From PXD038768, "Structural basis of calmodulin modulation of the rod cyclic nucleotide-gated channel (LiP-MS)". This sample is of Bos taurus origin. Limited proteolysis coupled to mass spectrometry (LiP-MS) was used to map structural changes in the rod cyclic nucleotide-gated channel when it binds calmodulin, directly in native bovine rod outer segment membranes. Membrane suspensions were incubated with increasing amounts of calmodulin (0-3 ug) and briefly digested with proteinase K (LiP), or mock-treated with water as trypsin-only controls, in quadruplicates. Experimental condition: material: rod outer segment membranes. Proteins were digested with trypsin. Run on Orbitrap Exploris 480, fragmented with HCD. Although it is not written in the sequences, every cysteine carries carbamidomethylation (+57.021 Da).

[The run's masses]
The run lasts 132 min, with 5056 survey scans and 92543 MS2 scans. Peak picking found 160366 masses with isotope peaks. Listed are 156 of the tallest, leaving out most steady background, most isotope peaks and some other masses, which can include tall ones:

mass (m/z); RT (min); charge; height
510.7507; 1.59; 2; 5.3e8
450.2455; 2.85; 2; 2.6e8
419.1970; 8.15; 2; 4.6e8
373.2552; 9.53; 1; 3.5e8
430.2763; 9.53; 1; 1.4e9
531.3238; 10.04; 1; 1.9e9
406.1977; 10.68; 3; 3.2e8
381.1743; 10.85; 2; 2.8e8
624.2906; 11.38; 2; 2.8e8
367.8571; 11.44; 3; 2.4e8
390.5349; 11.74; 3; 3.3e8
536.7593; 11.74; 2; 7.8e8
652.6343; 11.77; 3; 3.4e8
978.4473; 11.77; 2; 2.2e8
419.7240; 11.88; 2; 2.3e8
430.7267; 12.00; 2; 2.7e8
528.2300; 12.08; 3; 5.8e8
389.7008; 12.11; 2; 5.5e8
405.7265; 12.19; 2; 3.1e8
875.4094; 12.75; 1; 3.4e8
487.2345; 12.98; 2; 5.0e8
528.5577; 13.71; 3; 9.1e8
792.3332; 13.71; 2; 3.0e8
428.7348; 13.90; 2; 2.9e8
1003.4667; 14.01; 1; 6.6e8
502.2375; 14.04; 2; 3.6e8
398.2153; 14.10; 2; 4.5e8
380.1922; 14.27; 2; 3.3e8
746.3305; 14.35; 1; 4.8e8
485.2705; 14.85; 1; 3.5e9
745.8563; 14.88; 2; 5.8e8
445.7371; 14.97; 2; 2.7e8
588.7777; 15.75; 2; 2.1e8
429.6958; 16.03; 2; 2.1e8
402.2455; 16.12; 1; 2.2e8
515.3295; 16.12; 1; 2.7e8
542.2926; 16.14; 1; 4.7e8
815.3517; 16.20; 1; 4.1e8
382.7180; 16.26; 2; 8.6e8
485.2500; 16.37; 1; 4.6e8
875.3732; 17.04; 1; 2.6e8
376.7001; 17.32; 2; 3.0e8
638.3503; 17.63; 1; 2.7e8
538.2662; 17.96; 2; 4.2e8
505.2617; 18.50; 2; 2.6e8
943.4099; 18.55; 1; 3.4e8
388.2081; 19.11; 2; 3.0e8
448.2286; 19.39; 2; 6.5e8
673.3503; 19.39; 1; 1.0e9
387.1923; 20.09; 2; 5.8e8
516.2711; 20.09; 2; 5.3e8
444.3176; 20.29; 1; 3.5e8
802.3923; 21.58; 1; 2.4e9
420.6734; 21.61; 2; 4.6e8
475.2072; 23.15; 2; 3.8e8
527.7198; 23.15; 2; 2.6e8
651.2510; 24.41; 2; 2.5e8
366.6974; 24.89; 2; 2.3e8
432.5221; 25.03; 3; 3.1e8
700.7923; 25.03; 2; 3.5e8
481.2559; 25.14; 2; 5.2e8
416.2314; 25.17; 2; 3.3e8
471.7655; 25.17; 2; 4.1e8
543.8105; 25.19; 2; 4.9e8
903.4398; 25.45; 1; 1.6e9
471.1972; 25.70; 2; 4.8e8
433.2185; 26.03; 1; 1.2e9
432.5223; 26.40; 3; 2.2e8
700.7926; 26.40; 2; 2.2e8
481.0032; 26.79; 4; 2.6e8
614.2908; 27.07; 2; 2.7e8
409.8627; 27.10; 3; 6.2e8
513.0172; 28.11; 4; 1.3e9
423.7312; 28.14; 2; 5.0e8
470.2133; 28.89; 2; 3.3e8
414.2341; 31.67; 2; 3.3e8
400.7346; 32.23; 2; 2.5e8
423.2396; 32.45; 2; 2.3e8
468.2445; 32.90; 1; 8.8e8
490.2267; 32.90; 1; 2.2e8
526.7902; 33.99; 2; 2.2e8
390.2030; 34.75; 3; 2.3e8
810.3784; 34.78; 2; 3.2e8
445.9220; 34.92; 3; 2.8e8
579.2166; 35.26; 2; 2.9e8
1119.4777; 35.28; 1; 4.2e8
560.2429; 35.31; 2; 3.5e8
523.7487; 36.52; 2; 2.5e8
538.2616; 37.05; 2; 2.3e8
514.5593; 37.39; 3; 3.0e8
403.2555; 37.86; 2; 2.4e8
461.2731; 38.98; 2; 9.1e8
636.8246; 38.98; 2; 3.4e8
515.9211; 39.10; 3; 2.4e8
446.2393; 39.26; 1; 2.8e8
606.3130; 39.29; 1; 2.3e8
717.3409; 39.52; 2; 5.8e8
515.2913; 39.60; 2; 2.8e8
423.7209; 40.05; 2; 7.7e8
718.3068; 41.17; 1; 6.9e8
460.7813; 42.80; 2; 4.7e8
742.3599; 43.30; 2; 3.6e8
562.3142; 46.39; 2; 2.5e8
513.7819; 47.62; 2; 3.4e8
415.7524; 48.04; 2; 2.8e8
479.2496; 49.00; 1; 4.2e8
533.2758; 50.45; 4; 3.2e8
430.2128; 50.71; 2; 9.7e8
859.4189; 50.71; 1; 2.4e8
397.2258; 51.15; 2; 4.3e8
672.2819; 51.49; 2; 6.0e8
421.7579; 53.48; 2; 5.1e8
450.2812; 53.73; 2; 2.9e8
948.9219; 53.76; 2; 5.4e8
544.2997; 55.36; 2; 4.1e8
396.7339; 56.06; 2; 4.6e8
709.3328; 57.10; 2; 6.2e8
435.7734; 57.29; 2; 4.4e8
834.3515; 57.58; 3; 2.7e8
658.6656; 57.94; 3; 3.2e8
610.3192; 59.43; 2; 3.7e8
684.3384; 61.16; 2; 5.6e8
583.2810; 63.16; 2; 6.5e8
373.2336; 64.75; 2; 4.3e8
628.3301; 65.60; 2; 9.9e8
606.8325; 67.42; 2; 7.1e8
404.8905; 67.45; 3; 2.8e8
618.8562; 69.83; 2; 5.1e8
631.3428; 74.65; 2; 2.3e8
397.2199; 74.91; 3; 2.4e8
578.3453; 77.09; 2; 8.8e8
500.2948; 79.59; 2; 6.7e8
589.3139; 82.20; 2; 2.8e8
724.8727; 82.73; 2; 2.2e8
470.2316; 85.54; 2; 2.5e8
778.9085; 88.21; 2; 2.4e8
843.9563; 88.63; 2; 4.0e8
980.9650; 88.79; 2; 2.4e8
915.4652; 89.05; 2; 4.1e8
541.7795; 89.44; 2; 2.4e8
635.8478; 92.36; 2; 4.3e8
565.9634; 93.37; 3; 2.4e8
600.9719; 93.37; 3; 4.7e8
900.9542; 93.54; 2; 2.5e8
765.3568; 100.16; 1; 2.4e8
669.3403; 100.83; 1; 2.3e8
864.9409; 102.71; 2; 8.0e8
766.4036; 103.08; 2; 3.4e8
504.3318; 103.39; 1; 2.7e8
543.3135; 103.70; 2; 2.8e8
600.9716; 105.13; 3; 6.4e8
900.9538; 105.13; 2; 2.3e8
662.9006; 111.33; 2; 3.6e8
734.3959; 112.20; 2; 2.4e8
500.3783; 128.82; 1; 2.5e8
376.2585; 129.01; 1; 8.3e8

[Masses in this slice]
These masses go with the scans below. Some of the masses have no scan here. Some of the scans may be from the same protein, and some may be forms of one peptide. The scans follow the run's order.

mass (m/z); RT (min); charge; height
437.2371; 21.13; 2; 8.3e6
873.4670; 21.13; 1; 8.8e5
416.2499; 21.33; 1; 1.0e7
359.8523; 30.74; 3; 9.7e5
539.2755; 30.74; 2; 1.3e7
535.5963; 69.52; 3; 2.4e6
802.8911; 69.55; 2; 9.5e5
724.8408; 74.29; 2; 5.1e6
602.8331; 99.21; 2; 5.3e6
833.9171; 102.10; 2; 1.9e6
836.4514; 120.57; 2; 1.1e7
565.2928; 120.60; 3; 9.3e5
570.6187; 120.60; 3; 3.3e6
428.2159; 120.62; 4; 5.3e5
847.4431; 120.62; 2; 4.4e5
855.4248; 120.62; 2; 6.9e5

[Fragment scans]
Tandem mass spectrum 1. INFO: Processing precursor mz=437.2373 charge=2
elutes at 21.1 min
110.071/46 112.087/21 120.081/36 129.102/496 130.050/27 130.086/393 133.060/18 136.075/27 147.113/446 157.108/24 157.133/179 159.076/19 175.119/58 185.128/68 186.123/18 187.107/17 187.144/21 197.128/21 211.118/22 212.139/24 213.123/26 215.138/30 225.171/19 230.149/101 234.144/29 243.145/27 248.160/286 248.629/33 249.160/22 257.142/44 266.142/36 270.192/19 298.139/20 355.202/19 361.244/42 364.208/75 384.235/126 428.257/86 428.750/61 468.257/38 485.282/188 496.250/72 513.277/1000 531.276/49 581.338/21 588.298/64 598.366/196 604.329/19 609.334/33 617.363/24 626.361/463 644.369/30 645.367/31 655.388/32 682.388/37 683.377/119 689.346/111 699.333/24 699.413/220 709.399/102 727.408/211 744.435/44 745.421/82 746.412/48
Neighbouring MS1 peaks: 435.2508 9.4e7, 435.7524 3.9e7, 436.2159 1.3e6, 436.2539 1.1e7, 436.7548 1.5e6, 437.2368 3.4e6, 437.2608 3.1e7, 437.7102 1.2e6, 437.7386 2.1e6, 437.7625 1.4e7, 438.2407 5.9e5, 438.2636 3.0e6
Interpreted peaks:
* 129.102 = y1-H2O
* 130.086 = y1-NH3
* 147.113 = y1
* 157.133 = a2
* 185.128 = b2
* 234.144 = y2
* 266.142 = y5++
* 298.139 = int PAE
* 531.276 = y5
* 588.298 = y6
* 689.346 = y7
Peptide matches:
1. ALTGPAESK (confident)
Protein: G protein subunit alpha z (RSPH14, G3N0K2)

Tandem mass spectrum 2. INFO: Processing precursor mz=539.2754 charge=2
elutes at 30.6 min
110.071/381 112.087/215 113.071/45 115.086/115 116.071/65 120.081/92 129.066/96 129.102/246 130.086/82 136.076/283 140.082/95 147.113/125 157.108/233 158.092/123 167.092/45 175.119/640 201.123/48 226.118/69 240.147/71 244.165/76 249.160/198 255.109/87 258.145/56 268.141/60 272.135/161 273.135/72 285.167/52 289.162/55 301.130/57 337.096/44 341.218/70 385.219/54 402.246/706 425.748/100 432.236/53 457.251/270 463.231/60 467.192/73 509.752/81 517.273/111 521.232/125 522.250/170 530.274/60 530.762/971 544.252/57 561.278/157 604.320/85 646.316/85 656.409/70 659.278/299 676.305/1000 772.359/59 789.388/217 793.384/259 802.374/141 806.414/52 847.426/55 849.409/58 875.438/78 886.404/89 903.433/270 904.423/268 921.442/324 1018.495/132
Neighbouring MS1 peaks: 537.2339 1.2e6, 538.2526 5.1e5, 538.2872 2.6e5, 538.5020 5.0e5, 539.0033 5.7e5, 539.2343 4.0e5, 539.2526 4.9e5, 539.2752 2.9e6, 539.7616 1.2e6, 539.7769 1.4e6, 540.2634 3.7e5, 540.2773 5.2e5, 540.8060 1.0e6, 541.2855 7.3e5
Interpreted peaks:
* 112.087 = imm. R-NH3
* 120.081 = imm. F
* 157.108 = y1-H2O
* 158.092 = y1-NH3
* 175.119 = y1
* 268.141 = b2-NH3
* 272.135 = y2-NH3
* 285.167 = b2
* 289.162 = y2
* 385.219 = y3-NH3
* 402.246 = y3
* 432.236 = b3
* 517.273 = y4
* 530.274 = precursor-H2O++
* 530.762 = precursor-NH3++
* 544.252 = b4-NH3
* 561.278 = b4
* 646.316 = y5
* 659.278 = b5-NH3
* 676.305 = b5
* 772.359 = b6-NH3
* 789.388 = b6
* 793.384 = y6
* 875.438 = a7
* 886.404 = b7-NH3
* 903.433 = b7
* 904.423 = y7-NH3
* 921.442 = y7
Peptide matches:
1. RQFEDLNR (confident)
Protein: G protein subunit alpha z (RSPH14, G3N0K2)

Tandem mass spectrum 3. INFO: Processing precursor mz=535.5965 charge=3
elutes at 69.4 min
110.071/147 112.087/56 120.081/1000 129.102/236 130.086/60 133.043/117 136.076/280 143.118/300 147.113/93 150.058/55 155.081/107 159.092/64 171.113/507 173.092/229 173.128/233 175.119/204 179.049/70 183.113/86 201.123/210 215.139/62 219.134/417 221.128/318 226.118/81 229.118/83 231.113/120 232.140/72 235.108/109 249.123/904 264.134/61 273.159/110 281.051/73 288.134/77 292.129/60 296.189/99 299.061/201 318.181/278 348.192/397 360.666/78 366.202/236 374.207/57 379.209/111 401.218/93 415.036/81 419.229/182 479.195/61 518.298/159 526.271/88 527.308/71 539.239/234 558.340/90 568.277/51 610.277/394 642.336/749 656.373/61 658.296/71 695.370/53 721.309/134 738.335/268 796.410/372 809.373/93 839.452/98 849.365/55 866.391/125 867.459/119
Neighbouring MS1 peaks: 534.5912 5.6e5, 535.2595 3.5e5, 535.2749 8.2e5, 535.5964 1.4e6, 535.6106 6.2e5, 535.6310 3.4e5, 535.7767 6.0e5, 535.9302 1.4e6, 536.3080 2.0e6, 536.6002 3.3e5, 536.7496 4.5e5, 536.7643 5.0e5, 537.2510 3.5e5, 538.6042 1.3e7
Interpreted peaks:
* 112.087 = imm. R-NH3
* 120.081 = imm. F
* 133.043 = imm. C(cam)
* 159.092 = imm. W
* 175.119 = y1
* 226.118 = int PGA
* 232.140 = y2
* 379.209 = y3
* 527.308 = b4
* 539.239 = y4
* 610.277 = y5
* 642.336 = b5
* 721.309 = y6-NH3
* 738.335 = y6
* 796.410 = b7
* 809.373 = y7
* 849.365 = y8-NH3
* 866.391 = y8
Peptide matches:
1. RLWADPGAQACFGR (confident)
Protein: G protein subunit alpha z (RSPH14, G3N0K2)

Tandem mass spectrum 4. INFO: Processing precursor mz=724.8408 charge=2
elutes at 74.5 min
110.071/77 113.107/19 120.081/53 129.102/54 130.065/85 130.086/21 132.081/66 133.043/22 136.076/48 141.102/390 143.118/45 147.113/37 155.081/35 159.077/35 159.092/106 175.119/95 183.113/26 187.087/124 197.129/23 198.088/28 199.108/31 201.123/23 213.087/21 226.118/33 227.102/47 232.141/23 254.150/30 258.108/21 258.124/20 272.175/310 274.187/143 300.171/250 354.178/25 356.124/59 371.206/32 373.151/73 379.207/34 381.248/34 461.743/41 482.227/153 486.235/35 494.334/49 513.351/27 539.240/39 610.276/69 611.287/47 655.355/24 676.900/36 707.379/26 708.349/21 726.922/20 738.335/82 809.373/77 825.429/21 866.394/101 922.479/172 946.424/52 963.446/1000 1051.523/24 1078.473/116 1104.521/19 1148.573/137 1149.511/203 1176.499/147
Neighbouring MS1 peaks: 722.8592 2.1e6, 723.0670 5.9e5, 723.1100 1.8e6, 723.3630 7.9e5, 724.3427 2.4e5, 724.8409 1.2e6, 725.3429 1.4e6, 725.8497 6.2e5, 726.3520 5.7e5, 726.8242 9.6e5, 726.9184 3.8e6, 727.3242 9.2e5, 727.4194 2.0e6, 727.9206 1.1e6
Compared with scan 3, this peptide measures about 156.10 Da lighter. The peaks in common include scan 3's y1, y2, y3, y4, y5, y6, y7 and y8. Moved by the same mass: scan 3's b4 to 371.206 (b3 here), b5 to 486.235 (b4 here).
Interpreted peaks:
* 120.081 = imm. F
* 133.043 = imm. C(cam)
* 155.081 = int PG
* 159.092 = imm. W
* 175.119 = y1
* 213.087 = int DP
* 226.118 = int PGA
* 232.141 = y2
* 258.124 = int WA
* 272.175 = a2
* 300.171 = b2
* 354.178 = int PGAQ
* 371.206 = b3
* 373.151 = int WAD
* 379.207 = y3
* 482.227 = y9++
* 486.235 = b4
* 539.240 = y4
* 610.276 = y5
* 738.335 = y6
* 809.373 = y7
* 866.394 = y8
* 946.424 = y9-NH3
* 963.446 = y9
* 1078.473 = y10
* 1149.511 = y11
Peptide matches:
1. LWADPGAQACFGR (confident)
Protein: G protein subunit alpha z (RSPH14, G3N0K2)

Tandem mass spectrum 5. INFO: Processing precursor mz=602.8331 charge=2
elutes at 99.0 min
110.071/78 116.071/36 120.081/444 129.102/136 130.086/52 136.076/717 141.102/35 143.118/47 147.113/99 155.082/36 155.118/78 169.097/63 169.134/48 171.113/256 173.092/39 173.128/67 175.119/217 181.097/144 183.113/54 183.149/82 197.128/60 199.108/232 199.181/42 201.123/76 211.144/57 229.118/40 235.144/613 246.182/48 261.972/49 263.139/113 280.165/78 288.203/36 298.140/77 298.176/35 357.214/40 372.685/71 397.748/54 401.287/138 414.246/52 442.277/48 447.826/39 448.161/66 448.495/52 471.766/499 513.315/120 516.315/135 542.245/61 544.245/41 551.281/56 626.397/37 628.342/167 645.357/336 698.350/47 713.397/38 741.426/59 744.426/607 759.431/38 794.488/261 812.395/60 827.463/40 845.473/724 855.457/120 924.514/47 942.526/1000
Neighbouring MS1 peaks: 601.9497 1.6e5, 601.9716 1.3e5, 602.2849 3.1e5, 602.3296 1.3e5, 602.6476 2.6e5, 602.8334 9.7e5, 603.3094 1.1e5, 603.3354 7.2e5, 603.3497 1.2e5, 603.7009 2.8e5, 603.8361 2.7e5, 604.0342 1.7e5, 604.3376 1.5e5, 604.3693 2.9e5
Interpreted peaks:
* 136.076 = imm. Y
* 169.134 = int VP-CO
* 171.113 = int PT-CO
* 173.128 = int TV-CO
* 175.119 = y1
* 181.097 = int PT-H2O
* 183.113 = int TV-H2O
* 197.128 = int VP
* 199.108 = int PT
* 201.123 = int TV
* 229.118 = int VE
* 235.144 = a2
* 263.139 = b2
* 280.165 = int VPT-H2O
* 288.203 = y2
* 298.176 = int VPT
* 401.287 = y3
* 471.766 = y8++
* 516.315 = y4
* 542.245 = int PTVED
* 645.357 = y5
* 744.426 = y6
* 827.463 = y7-H2O
* 845.473 = y7
* 924.514 = y8-H2O
* 942.526 = y8
Peptide matches:
1. YVPTVEDILR (confident)
Protein: G protein subunit alpha z (RSPH14, G3N0K2)

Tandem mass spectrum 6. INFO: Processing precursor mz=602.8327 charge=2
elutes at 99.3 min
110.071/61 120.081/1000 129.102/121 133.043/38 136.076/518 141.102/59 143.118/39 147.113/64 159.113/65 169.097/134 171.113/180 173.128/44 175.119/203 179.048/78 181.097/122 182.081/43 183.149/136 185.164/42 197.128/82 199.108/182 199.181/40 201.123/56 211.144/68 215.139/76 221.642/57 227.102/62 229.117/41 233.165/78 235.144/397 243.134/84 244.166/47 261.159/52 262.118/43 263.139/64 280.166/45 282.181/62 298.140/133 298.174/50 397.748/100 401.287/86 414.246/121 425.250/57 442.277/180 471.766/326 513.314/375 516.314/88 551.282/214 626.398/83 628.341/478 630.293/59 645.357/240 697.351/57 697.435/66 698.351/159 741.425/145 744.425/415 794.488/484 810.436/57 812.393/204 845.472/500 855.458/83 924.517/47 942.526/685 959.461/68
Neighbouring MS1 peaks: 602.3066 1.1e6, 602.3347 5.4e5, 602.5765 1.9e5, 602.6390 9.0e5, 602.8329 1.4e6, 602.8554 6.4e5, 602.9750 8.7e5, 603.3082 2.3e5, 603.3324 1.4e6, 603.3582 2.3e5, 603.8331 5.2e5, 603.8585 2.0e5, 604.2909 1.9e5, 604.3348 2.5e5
The same precursor as scan 5 and at about the same time. The peaks in common include that scan's y1, y3, y4, y5, y6, y7, y8 and y8++.
Interpreted peaks:
* 136.076 = imm. Y
* 171.113 = int PT-CO
* 173.128 = int TV-CO
* 175.119 = y1
* 181.097 = int PT-H2O
* 197.128 = int VP
* 199.108 = int PT
* 201.123 = int TV
* 229.117 = int VE
* 235.144 = a2
* 263.139 = b2
* 280.166 = int VPT-H2O
* 298.174 = int VPT
* 401.287 = y3
* 471.766 = y8++
* 516.314 = y4
* 645.357 = y5
* 744.425 = y6
* 845.472 = y7
* 924.517 = y8-H2O
* 942.526 = y8
Peptide matches:
1. YVPTVEDILR (confident)
Protein: G protein subunit alpha z (RSPH14, G3N0K2)

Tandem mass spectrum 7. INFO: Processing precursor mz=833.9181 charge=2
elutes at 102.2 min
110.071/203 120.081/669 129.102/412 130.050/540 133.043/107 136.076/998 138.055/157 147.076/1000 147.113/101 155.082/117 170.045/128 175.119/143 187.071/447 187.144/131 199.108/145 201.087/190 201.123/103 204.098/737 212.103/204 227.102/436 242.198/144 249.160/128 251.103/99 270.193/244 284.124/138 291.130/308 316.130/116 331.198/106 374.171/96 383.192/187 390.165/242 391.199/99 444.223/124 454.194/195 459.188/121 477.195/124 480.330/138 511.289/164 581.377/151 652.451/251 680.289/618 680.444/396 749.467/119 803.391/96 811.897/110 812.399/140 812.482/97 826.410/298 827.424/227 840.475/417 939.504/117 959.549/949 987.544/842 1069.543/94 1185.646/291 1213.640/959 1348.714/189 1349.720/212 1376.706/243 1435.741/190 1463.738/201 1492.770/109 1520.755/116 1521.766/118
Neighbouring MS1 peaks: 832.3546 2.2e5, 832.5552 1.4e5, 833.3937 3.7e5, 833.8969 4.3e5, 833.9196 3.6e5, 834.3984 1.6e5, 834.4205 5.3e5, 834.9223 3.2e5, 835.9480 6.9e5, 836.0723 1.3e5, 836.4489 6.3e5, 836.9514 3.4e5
Interpreted peaks:
* 120.081 = imm. F
* 130.050 = y1-NH3
* 133.043 = imm. C(cam)
* 136.076 = imm. Y
* 147.076 = y1
* 187.071 = y2-NH3
* 199.108 = int PE-CO
* 201.123 = int TV
* 204.098 = y2
* 227.102 = int PE
* 242.198 = a2
* 251.103 = int YS
* 270.193 = b2
* 291.130 = y3
* 374.171 = int FPE
* 390.165 = int PEY
* 454.194 = y4
* 477.195 = int PEYS
* 480.330 = b4
* 581.377 = b5
* 652.451 = a6
* 680.289 = y6
* 680.444 = b6
* 812.482 = a7
* 840.475 = b7
* 959.549 = a8
* 987.544 = b8
* 1185.646 = a10
* 1213.640 = b10
* 1348.714 = a11
* 1349.720 = a11 isotope
* 1376.706 = b11
* 1435.741 = a12
* 1463.738 = b12
* 1492.770 = a13
* 1520.755 = b13
* 1521.766 = b13 isotope
Peptide matches:
1. RIPLTVCFPEYSGQ (confident)
Protein: G protein subunit alpha z (RSPH14, G3N0K2)

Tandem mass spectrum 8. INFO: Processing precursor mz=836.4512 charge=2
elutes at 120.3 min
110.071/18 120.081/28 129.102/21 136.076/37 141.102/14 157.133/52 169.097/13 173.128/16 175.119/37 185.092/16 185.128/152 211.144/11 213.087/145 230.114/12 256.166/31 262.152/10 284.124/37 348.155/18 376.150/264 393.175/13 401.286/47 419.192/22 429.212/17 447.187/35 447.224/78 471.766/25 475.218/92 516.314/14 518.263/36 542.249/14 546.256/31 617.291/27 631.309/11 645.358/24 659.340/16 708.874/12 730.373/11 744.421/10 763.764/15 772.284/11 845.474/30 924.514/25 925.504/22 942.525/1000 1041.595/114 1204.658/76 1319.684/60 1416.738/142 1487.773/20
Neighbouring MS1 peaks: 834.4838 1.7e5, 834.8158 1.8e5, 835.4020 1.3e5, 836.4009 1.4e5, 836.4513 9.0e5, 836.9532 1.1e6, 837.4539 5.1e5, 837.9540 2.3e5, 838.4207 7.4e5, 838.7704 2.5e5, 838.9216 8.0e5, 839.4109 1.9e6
Compared with scan 5, this peptide measures about 467.24 Da heavier. Recurring here: that scan's y1, y3, y4, y5, y6, y7, y8 and y8++. Shifted by that mass: scan 5's b2 to 730.373 (b7 here).
Interpreted peaks:
* 136.076 = imm. Y
* 141.102 = int AP-CO
* 157.133 = a2
* 169.097 = int AP
* 175.119 = y1
* 185.092 = int PD-CO
* 185.128 = b2
* 213.087 = int PD
* 256.166 = b3
* 284.124 = int APD
* 376.150 = int PDY
* 401.286 = y3
* 447.187 = int APDY
* 471.766 = y8++
* 475.218 = int PDYV
* 516.314 = y4
* 542.249 = int PTVED
* 631.309 = b6
* 645.358 = y5
* 708.874 = y12++
* 730.373 = b7
* 744.421 = y6
* 845.474 = y7
* 924.514 = y8-H2O
* 925.504 = y8-NH3
* 942.525 = y8
* 1041.595 = y9
* 1204.658 = y10
* 1319.684 = y11
* 1416.738 = y12
* 1487.773 = y13
Peptide matches:
1. IAAPDYVPTVEDILR (confident)
Protein: G protein subunit alpha z (RSPH14, G3N0K2)

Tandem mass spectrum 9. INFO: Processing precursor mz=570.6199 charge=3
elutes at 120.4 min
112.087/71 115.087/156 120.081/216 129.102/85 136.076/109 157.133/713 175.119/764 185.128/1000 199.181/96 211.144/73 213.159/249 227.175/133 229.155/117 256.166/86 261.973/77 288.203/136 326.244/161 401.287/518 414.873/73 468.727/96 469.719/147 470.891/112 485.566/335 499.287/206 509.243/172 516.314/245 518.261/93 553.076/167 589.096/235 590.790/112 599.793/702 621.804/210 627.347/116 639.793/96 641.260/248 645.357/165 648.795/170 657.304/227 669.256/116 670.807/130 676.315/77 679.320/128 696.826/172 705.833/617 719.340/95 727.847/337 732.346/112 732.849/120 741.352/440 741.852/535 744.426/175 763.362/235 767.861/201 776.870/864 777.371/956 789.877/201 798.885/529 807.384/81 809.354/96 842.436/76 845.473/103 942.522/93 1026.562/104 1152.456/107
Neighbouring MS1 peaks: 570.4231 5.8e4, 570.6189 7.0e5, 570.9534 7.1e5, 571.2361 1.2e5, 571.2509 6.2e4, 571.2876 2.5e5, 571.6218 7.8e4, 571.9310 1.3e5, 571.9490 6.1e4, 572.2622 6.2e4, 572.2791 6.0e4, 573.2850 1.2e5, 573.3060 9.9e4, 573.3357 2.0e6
Compared with scan 8, this peptide measures about 37.95 Da heavier. The peaks in common include scan 8's b3, y1, y3, y4, y5, y6, y7 and y8. Shifted by that mass, divided by the ion's charge: that scan's b6 to 669.256, y12++ to 727.847.
Interpreted peaks:
* 112.087 = imm. R-NH3
* 136.076 = imm. Y
* 157.133 = a2
* 175.119 = y1
* 185.128 = b2
* 199.181 = int IL-CO
* 227.175 = int IL
* 256.166 = b3
* 288.203 = y2
* 401.287 = y3
* 485.566 = y12+++
* 499.287 = y4-NH3
* 509.243 = y13+++
* 516.314 = y4
* 627.347 = y5-H2O
* 641.260 = a6
* 645.357 = y5
* 669.256 = b6
* 670.807 = y11-NH3++
* 679.320 = y11++
* 727.847 = y12++
* 744.426 = y6
* 763.362 = y13++
* 789.877 = y14-H2O++
* 798.885 = y14++
* 845.473 = y7
* 942.522 = y8
Peptide matches:
1. IAAPDYVPTVEDILR, carrying a calcium ion in place of two protons (+37.947 Da) at an undetermined site (fairly confident)
Protein: G protein subunit alpha z (RSPH14, G3N0K2)

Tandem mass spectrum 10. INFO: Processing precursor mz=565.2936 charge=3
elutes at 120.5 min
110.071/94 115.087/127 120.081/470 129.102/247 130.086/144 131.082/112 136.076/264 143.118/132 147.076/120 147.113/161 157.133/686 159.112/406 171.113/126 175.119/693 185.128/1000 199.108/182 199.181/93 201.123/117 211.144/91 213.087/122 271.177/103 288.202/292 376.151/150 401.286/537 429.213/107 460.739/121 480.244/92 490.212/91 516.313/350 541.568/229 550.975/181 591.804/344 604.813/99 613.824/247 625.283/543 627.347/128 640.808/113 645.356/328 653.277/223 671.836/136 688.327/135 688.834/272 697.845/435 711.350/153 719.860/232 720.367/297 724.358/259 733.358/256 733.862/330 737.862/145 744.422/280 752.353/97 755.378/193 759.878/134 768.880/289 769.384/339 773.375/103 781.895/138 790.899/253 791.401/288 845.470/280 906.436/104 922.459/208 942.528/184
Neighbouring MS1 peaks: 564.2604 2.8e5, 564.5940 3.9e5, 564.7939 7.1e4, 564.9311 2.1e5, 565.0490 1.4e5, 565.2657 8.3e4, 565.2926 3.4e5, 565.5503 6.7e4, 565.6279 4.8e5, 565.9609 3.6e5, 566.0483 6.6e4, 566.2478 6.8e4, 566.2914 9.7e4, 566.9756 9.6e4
Against scan 8, this peptide measures about 21.97 Da heavier. Recurring here: scan 8's b2, y1, y3, y4, y5, y6, y7 and y8. Moved by the same mass, divided by the ion's charge: that scan's b7 to 752.353, y12++ to 719.860.
Interpreted peaks:
* 136.076 = imm. Y
* 157.133 = a2
* 171.113 = int PT-CO
* 175.119 = y1
* 185.128 = b2
* 199.108 = int PT
* 201.123 = int TV
* 271.177 = y2-NH3
* 288.202 = y2
* 401.286 = y3
* 480.244 = y12+++
* 516.313 = y4
* 627.347 = y5-H2O
* 645.356 = y5
* 711.350 = y12-NH3++
* 719.860 = y12++
* 720.367 = y12++ isotope
* 724.358 = a7
* 744.422 = y6
* 752.353 = b7
* 755.378 = y13++
* 781.895 = y14-H2O++
* 790.899 = y14++
* 791.401 = y14++ isotope
* 845.470 = y7
* 942.528 = y8
Peptide matches:
1. IAAPDYVPTVEDILR + a sodium ion in place of a proton (+21.982 Da) (site open) (fairly confident)
Protein: G protein subunit alpha z (RSPH14, G3N0K2)

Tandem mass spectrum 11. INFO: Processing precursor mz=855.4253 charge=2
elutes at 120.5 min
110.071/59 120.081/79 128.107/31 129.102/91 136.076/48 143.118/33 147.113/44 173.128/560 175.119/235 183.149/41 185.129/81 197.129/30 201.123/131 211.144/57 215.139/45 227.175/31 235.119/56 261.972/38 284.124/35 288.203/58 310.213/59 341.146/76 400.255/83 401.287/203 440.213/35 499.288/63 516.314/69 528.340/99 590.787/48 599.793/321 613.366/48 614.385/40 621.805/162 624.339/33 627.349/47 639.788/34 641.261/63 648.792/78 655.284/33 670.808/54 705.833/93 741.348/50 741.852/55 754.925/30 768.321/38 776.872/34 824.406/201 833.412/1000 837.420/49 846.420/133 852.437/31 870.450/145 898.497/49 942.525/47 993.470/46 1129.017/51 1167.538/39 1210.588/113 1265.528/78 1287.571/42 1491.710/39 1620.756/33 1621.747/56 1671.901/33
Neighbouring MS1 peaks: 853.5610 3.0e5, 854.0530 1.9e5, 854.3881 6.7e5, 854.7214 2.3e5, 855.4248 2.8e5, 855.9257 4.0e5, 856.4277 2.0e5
Interpreted peaks:
* 136.076 = imm. Y
* 175.119 = y1
* 185.129 = b2
* 288.203 = y2
* 401.287 = y3
* 499.288 = y4-NH3
* 516.314 = y4
* 627.349 = y5-H2O
* 670.808 = y11-NH3++
* 768.321 = b7
* 846.420 = precursor-H2O++
* 942.525 = y8
Peptide matches:
1. IAAPDYVPTVEDILR plus a calcium ion in place of two protons (+37.947 Da), site not determined (tentative)
Protein: G protein subunit alpha z (RSPH14, G3N0K2), if the peptide is right

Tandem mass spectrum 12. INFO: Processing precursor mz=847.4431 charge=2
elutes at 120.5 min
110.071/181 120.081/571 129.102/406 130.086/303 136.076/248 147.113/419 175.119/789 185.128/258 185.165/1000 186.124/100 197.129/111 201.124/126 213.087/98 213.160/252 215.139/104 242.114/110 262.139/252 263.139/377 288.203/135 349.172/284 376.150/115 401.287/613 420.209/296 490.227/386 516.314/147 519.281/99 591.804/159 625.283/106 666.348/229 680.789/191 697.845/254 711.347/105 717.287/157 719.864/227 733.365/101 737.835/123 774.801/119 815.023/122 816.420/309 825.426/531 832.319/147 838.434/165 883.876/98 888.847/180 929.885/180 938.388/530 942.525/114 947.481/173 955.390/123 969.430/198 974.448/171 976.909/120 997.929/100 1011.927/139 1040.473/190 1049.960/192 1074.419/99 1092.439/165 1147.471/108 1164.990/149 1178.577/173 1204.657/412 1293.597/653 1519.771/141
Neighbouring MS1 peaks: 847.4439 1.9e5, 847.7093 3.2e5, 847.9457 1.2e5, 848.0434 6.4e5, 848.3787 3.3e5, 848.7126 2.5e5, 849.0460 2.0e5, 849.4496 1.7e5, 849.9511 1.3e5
The same neutral mass as scan 10, at another charge and at about the same time. Recurring here: scan 10's b2, y1, y2, y3, y4, y8 and y12++.
Interpreted peaks:
* 136.076 = imm. Y
* 175.119 = y1
* 185.128 = b2
* 288.203 = y2
* 401.287 = y3
* 490.227 = b5
* 516.314 = y4
* 711.347 = y12-NH3++
* 719.864 = y12++
* 838.434 = precursor-H2O++
* 942.525 = y8
* 1178.577 = b11
* 1204.657 = y10
* 1293.597 = b12
* 1519.771 = b14
Peptide matches:
1. IAAPDYVPTVEDILR with a sodium ion in place of a proton (+21.982 Da); the site is not settled (fairly confident)
Protein: G protein subunit alpha z (RSPH14, G3N0K2)

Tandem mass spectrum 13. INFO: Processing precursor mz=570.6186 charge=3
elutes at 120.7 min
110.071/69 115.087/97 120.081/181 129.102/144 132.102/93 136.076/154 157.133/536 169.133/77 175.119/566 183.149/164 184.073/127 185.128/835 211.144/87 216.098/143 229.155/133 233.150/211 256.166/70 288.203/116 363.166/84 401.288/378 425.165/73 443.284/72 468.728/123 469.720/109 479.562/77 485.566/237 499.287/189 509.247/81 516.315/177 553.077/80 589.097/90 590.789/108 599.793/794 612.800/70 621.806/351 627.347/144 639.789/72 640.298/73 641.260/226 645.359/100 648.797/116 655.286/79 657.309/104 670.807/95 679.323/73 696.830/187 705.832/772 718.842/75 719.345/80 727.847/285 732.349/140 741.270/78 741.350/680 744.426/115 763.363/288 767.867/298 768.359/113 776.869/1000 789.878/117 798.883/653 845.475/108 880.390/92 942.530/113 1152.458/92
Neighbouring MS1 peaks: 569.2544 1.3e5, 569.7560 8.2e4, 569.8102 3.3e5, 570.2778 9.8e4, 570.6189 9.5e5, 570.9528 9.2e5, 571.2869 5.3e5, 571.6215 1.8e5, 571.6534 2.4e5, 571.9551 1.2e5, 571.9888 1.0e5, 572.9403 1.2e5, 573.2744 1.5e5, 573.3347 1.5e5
The same precursor as scan 9 and at about the same time. The peaks in common include scan 9's y7, y8, y11++, y12++, y12+++, y13++, y13+++ and y14++.
Interpreted peaks:
* 136.076 = imm. Y
* 157.133 = a2
* 175.119 = y1
* 185.128 = b2
* 256.166 = b3
* 288.203 = y2
* 401.288 = y3
* 485.566 = y12+++
* 499.287 = y4-NH3
* 509.247 = y13+++
* 516.315 = y4
* 627.347 = y5-H2O
* 645.359 = y5
* 670.807 = y11-NH3++
* 679.323 = y11++
* 718.842 = y12-H2O++
* 719.345 = y12-H2O++ isotope
* 727.847 = y12++
* 744.426 = y6
* 763.363 = y13++
* 789.878 = y14-H2O++
* 798.883 = y14++
* 845.475 = y7
* 942.530 = y8
Peptide matches:
1. IAAPDYVPTVEDILR + a calcium ion in place of two protons (+37.947 Da) (site open) (fairly confident)
Protein: G protein subunit alpha z (RSPH14, G3N0K2)

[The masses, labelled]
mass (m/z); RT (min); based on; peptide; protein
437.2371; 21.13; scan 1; ALTGPAESK; RSPH14
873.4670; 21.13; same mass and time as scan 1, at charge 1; ALTGPAESK; RSPH14
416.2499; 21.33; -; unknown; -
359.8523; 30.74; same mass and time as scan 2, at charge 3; RQFEDLNR; RSPH14
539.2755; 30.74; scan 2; RQFEDLNR; RSPH14
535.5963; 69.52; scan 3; RLWADPGAQACFGR; RSPH14
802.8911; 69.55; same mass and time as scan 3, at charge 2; RLWADPGAQACFGR; RSPH14
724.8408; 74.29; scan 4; LWADPGAQACFGR; RSPH14
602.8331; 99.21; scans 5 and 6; YVPTVEDILR; RSPH14
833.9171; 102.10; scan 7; RIPLTVCFPEYSGQ; RSPH14
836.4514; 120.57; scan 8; IAAPDYVPTVEDILR; RSPH14
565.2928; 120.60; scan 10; IAAPDYVPTVEDILR with a sodium ion in place of a proton (+21.982 Da) (unlocalised); RSPH14
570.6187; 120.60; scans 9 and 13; IAAPDYVPTVEDILR, carrying a calcium ion in place of two protons (+37.947 Da) at an undetermined site; RSPH14
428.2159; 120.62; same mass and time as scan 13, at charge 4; IAAPDYVPTVEDILR plus a calcium ion in place of two protons (+37.947 Da), site not determined; RSPH14
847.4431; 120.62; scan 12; IAAPDYVPTVEDILR plus a sodium ion in place of a proton (+21.982 Da), site not determined; RSPH14
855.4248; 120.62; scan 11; IAAPDYVPTVEDILR plus a calcium ion in place of two protons (+37.947 Da), site not determined (only a guess); RSPH14, if the peptide is right

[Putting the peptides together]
- Scans 1, 2, 3, 4, 5, 6, 7, 8, 9, 10, 12 and 13: 7 peptides of G protein subunit alpha z (RSPH14, G3N0K2). These scans cover residues 109-117, 130-143, 163-177, 281-294 and 306-313 of its 355 residues. Scan 11 may belong here too.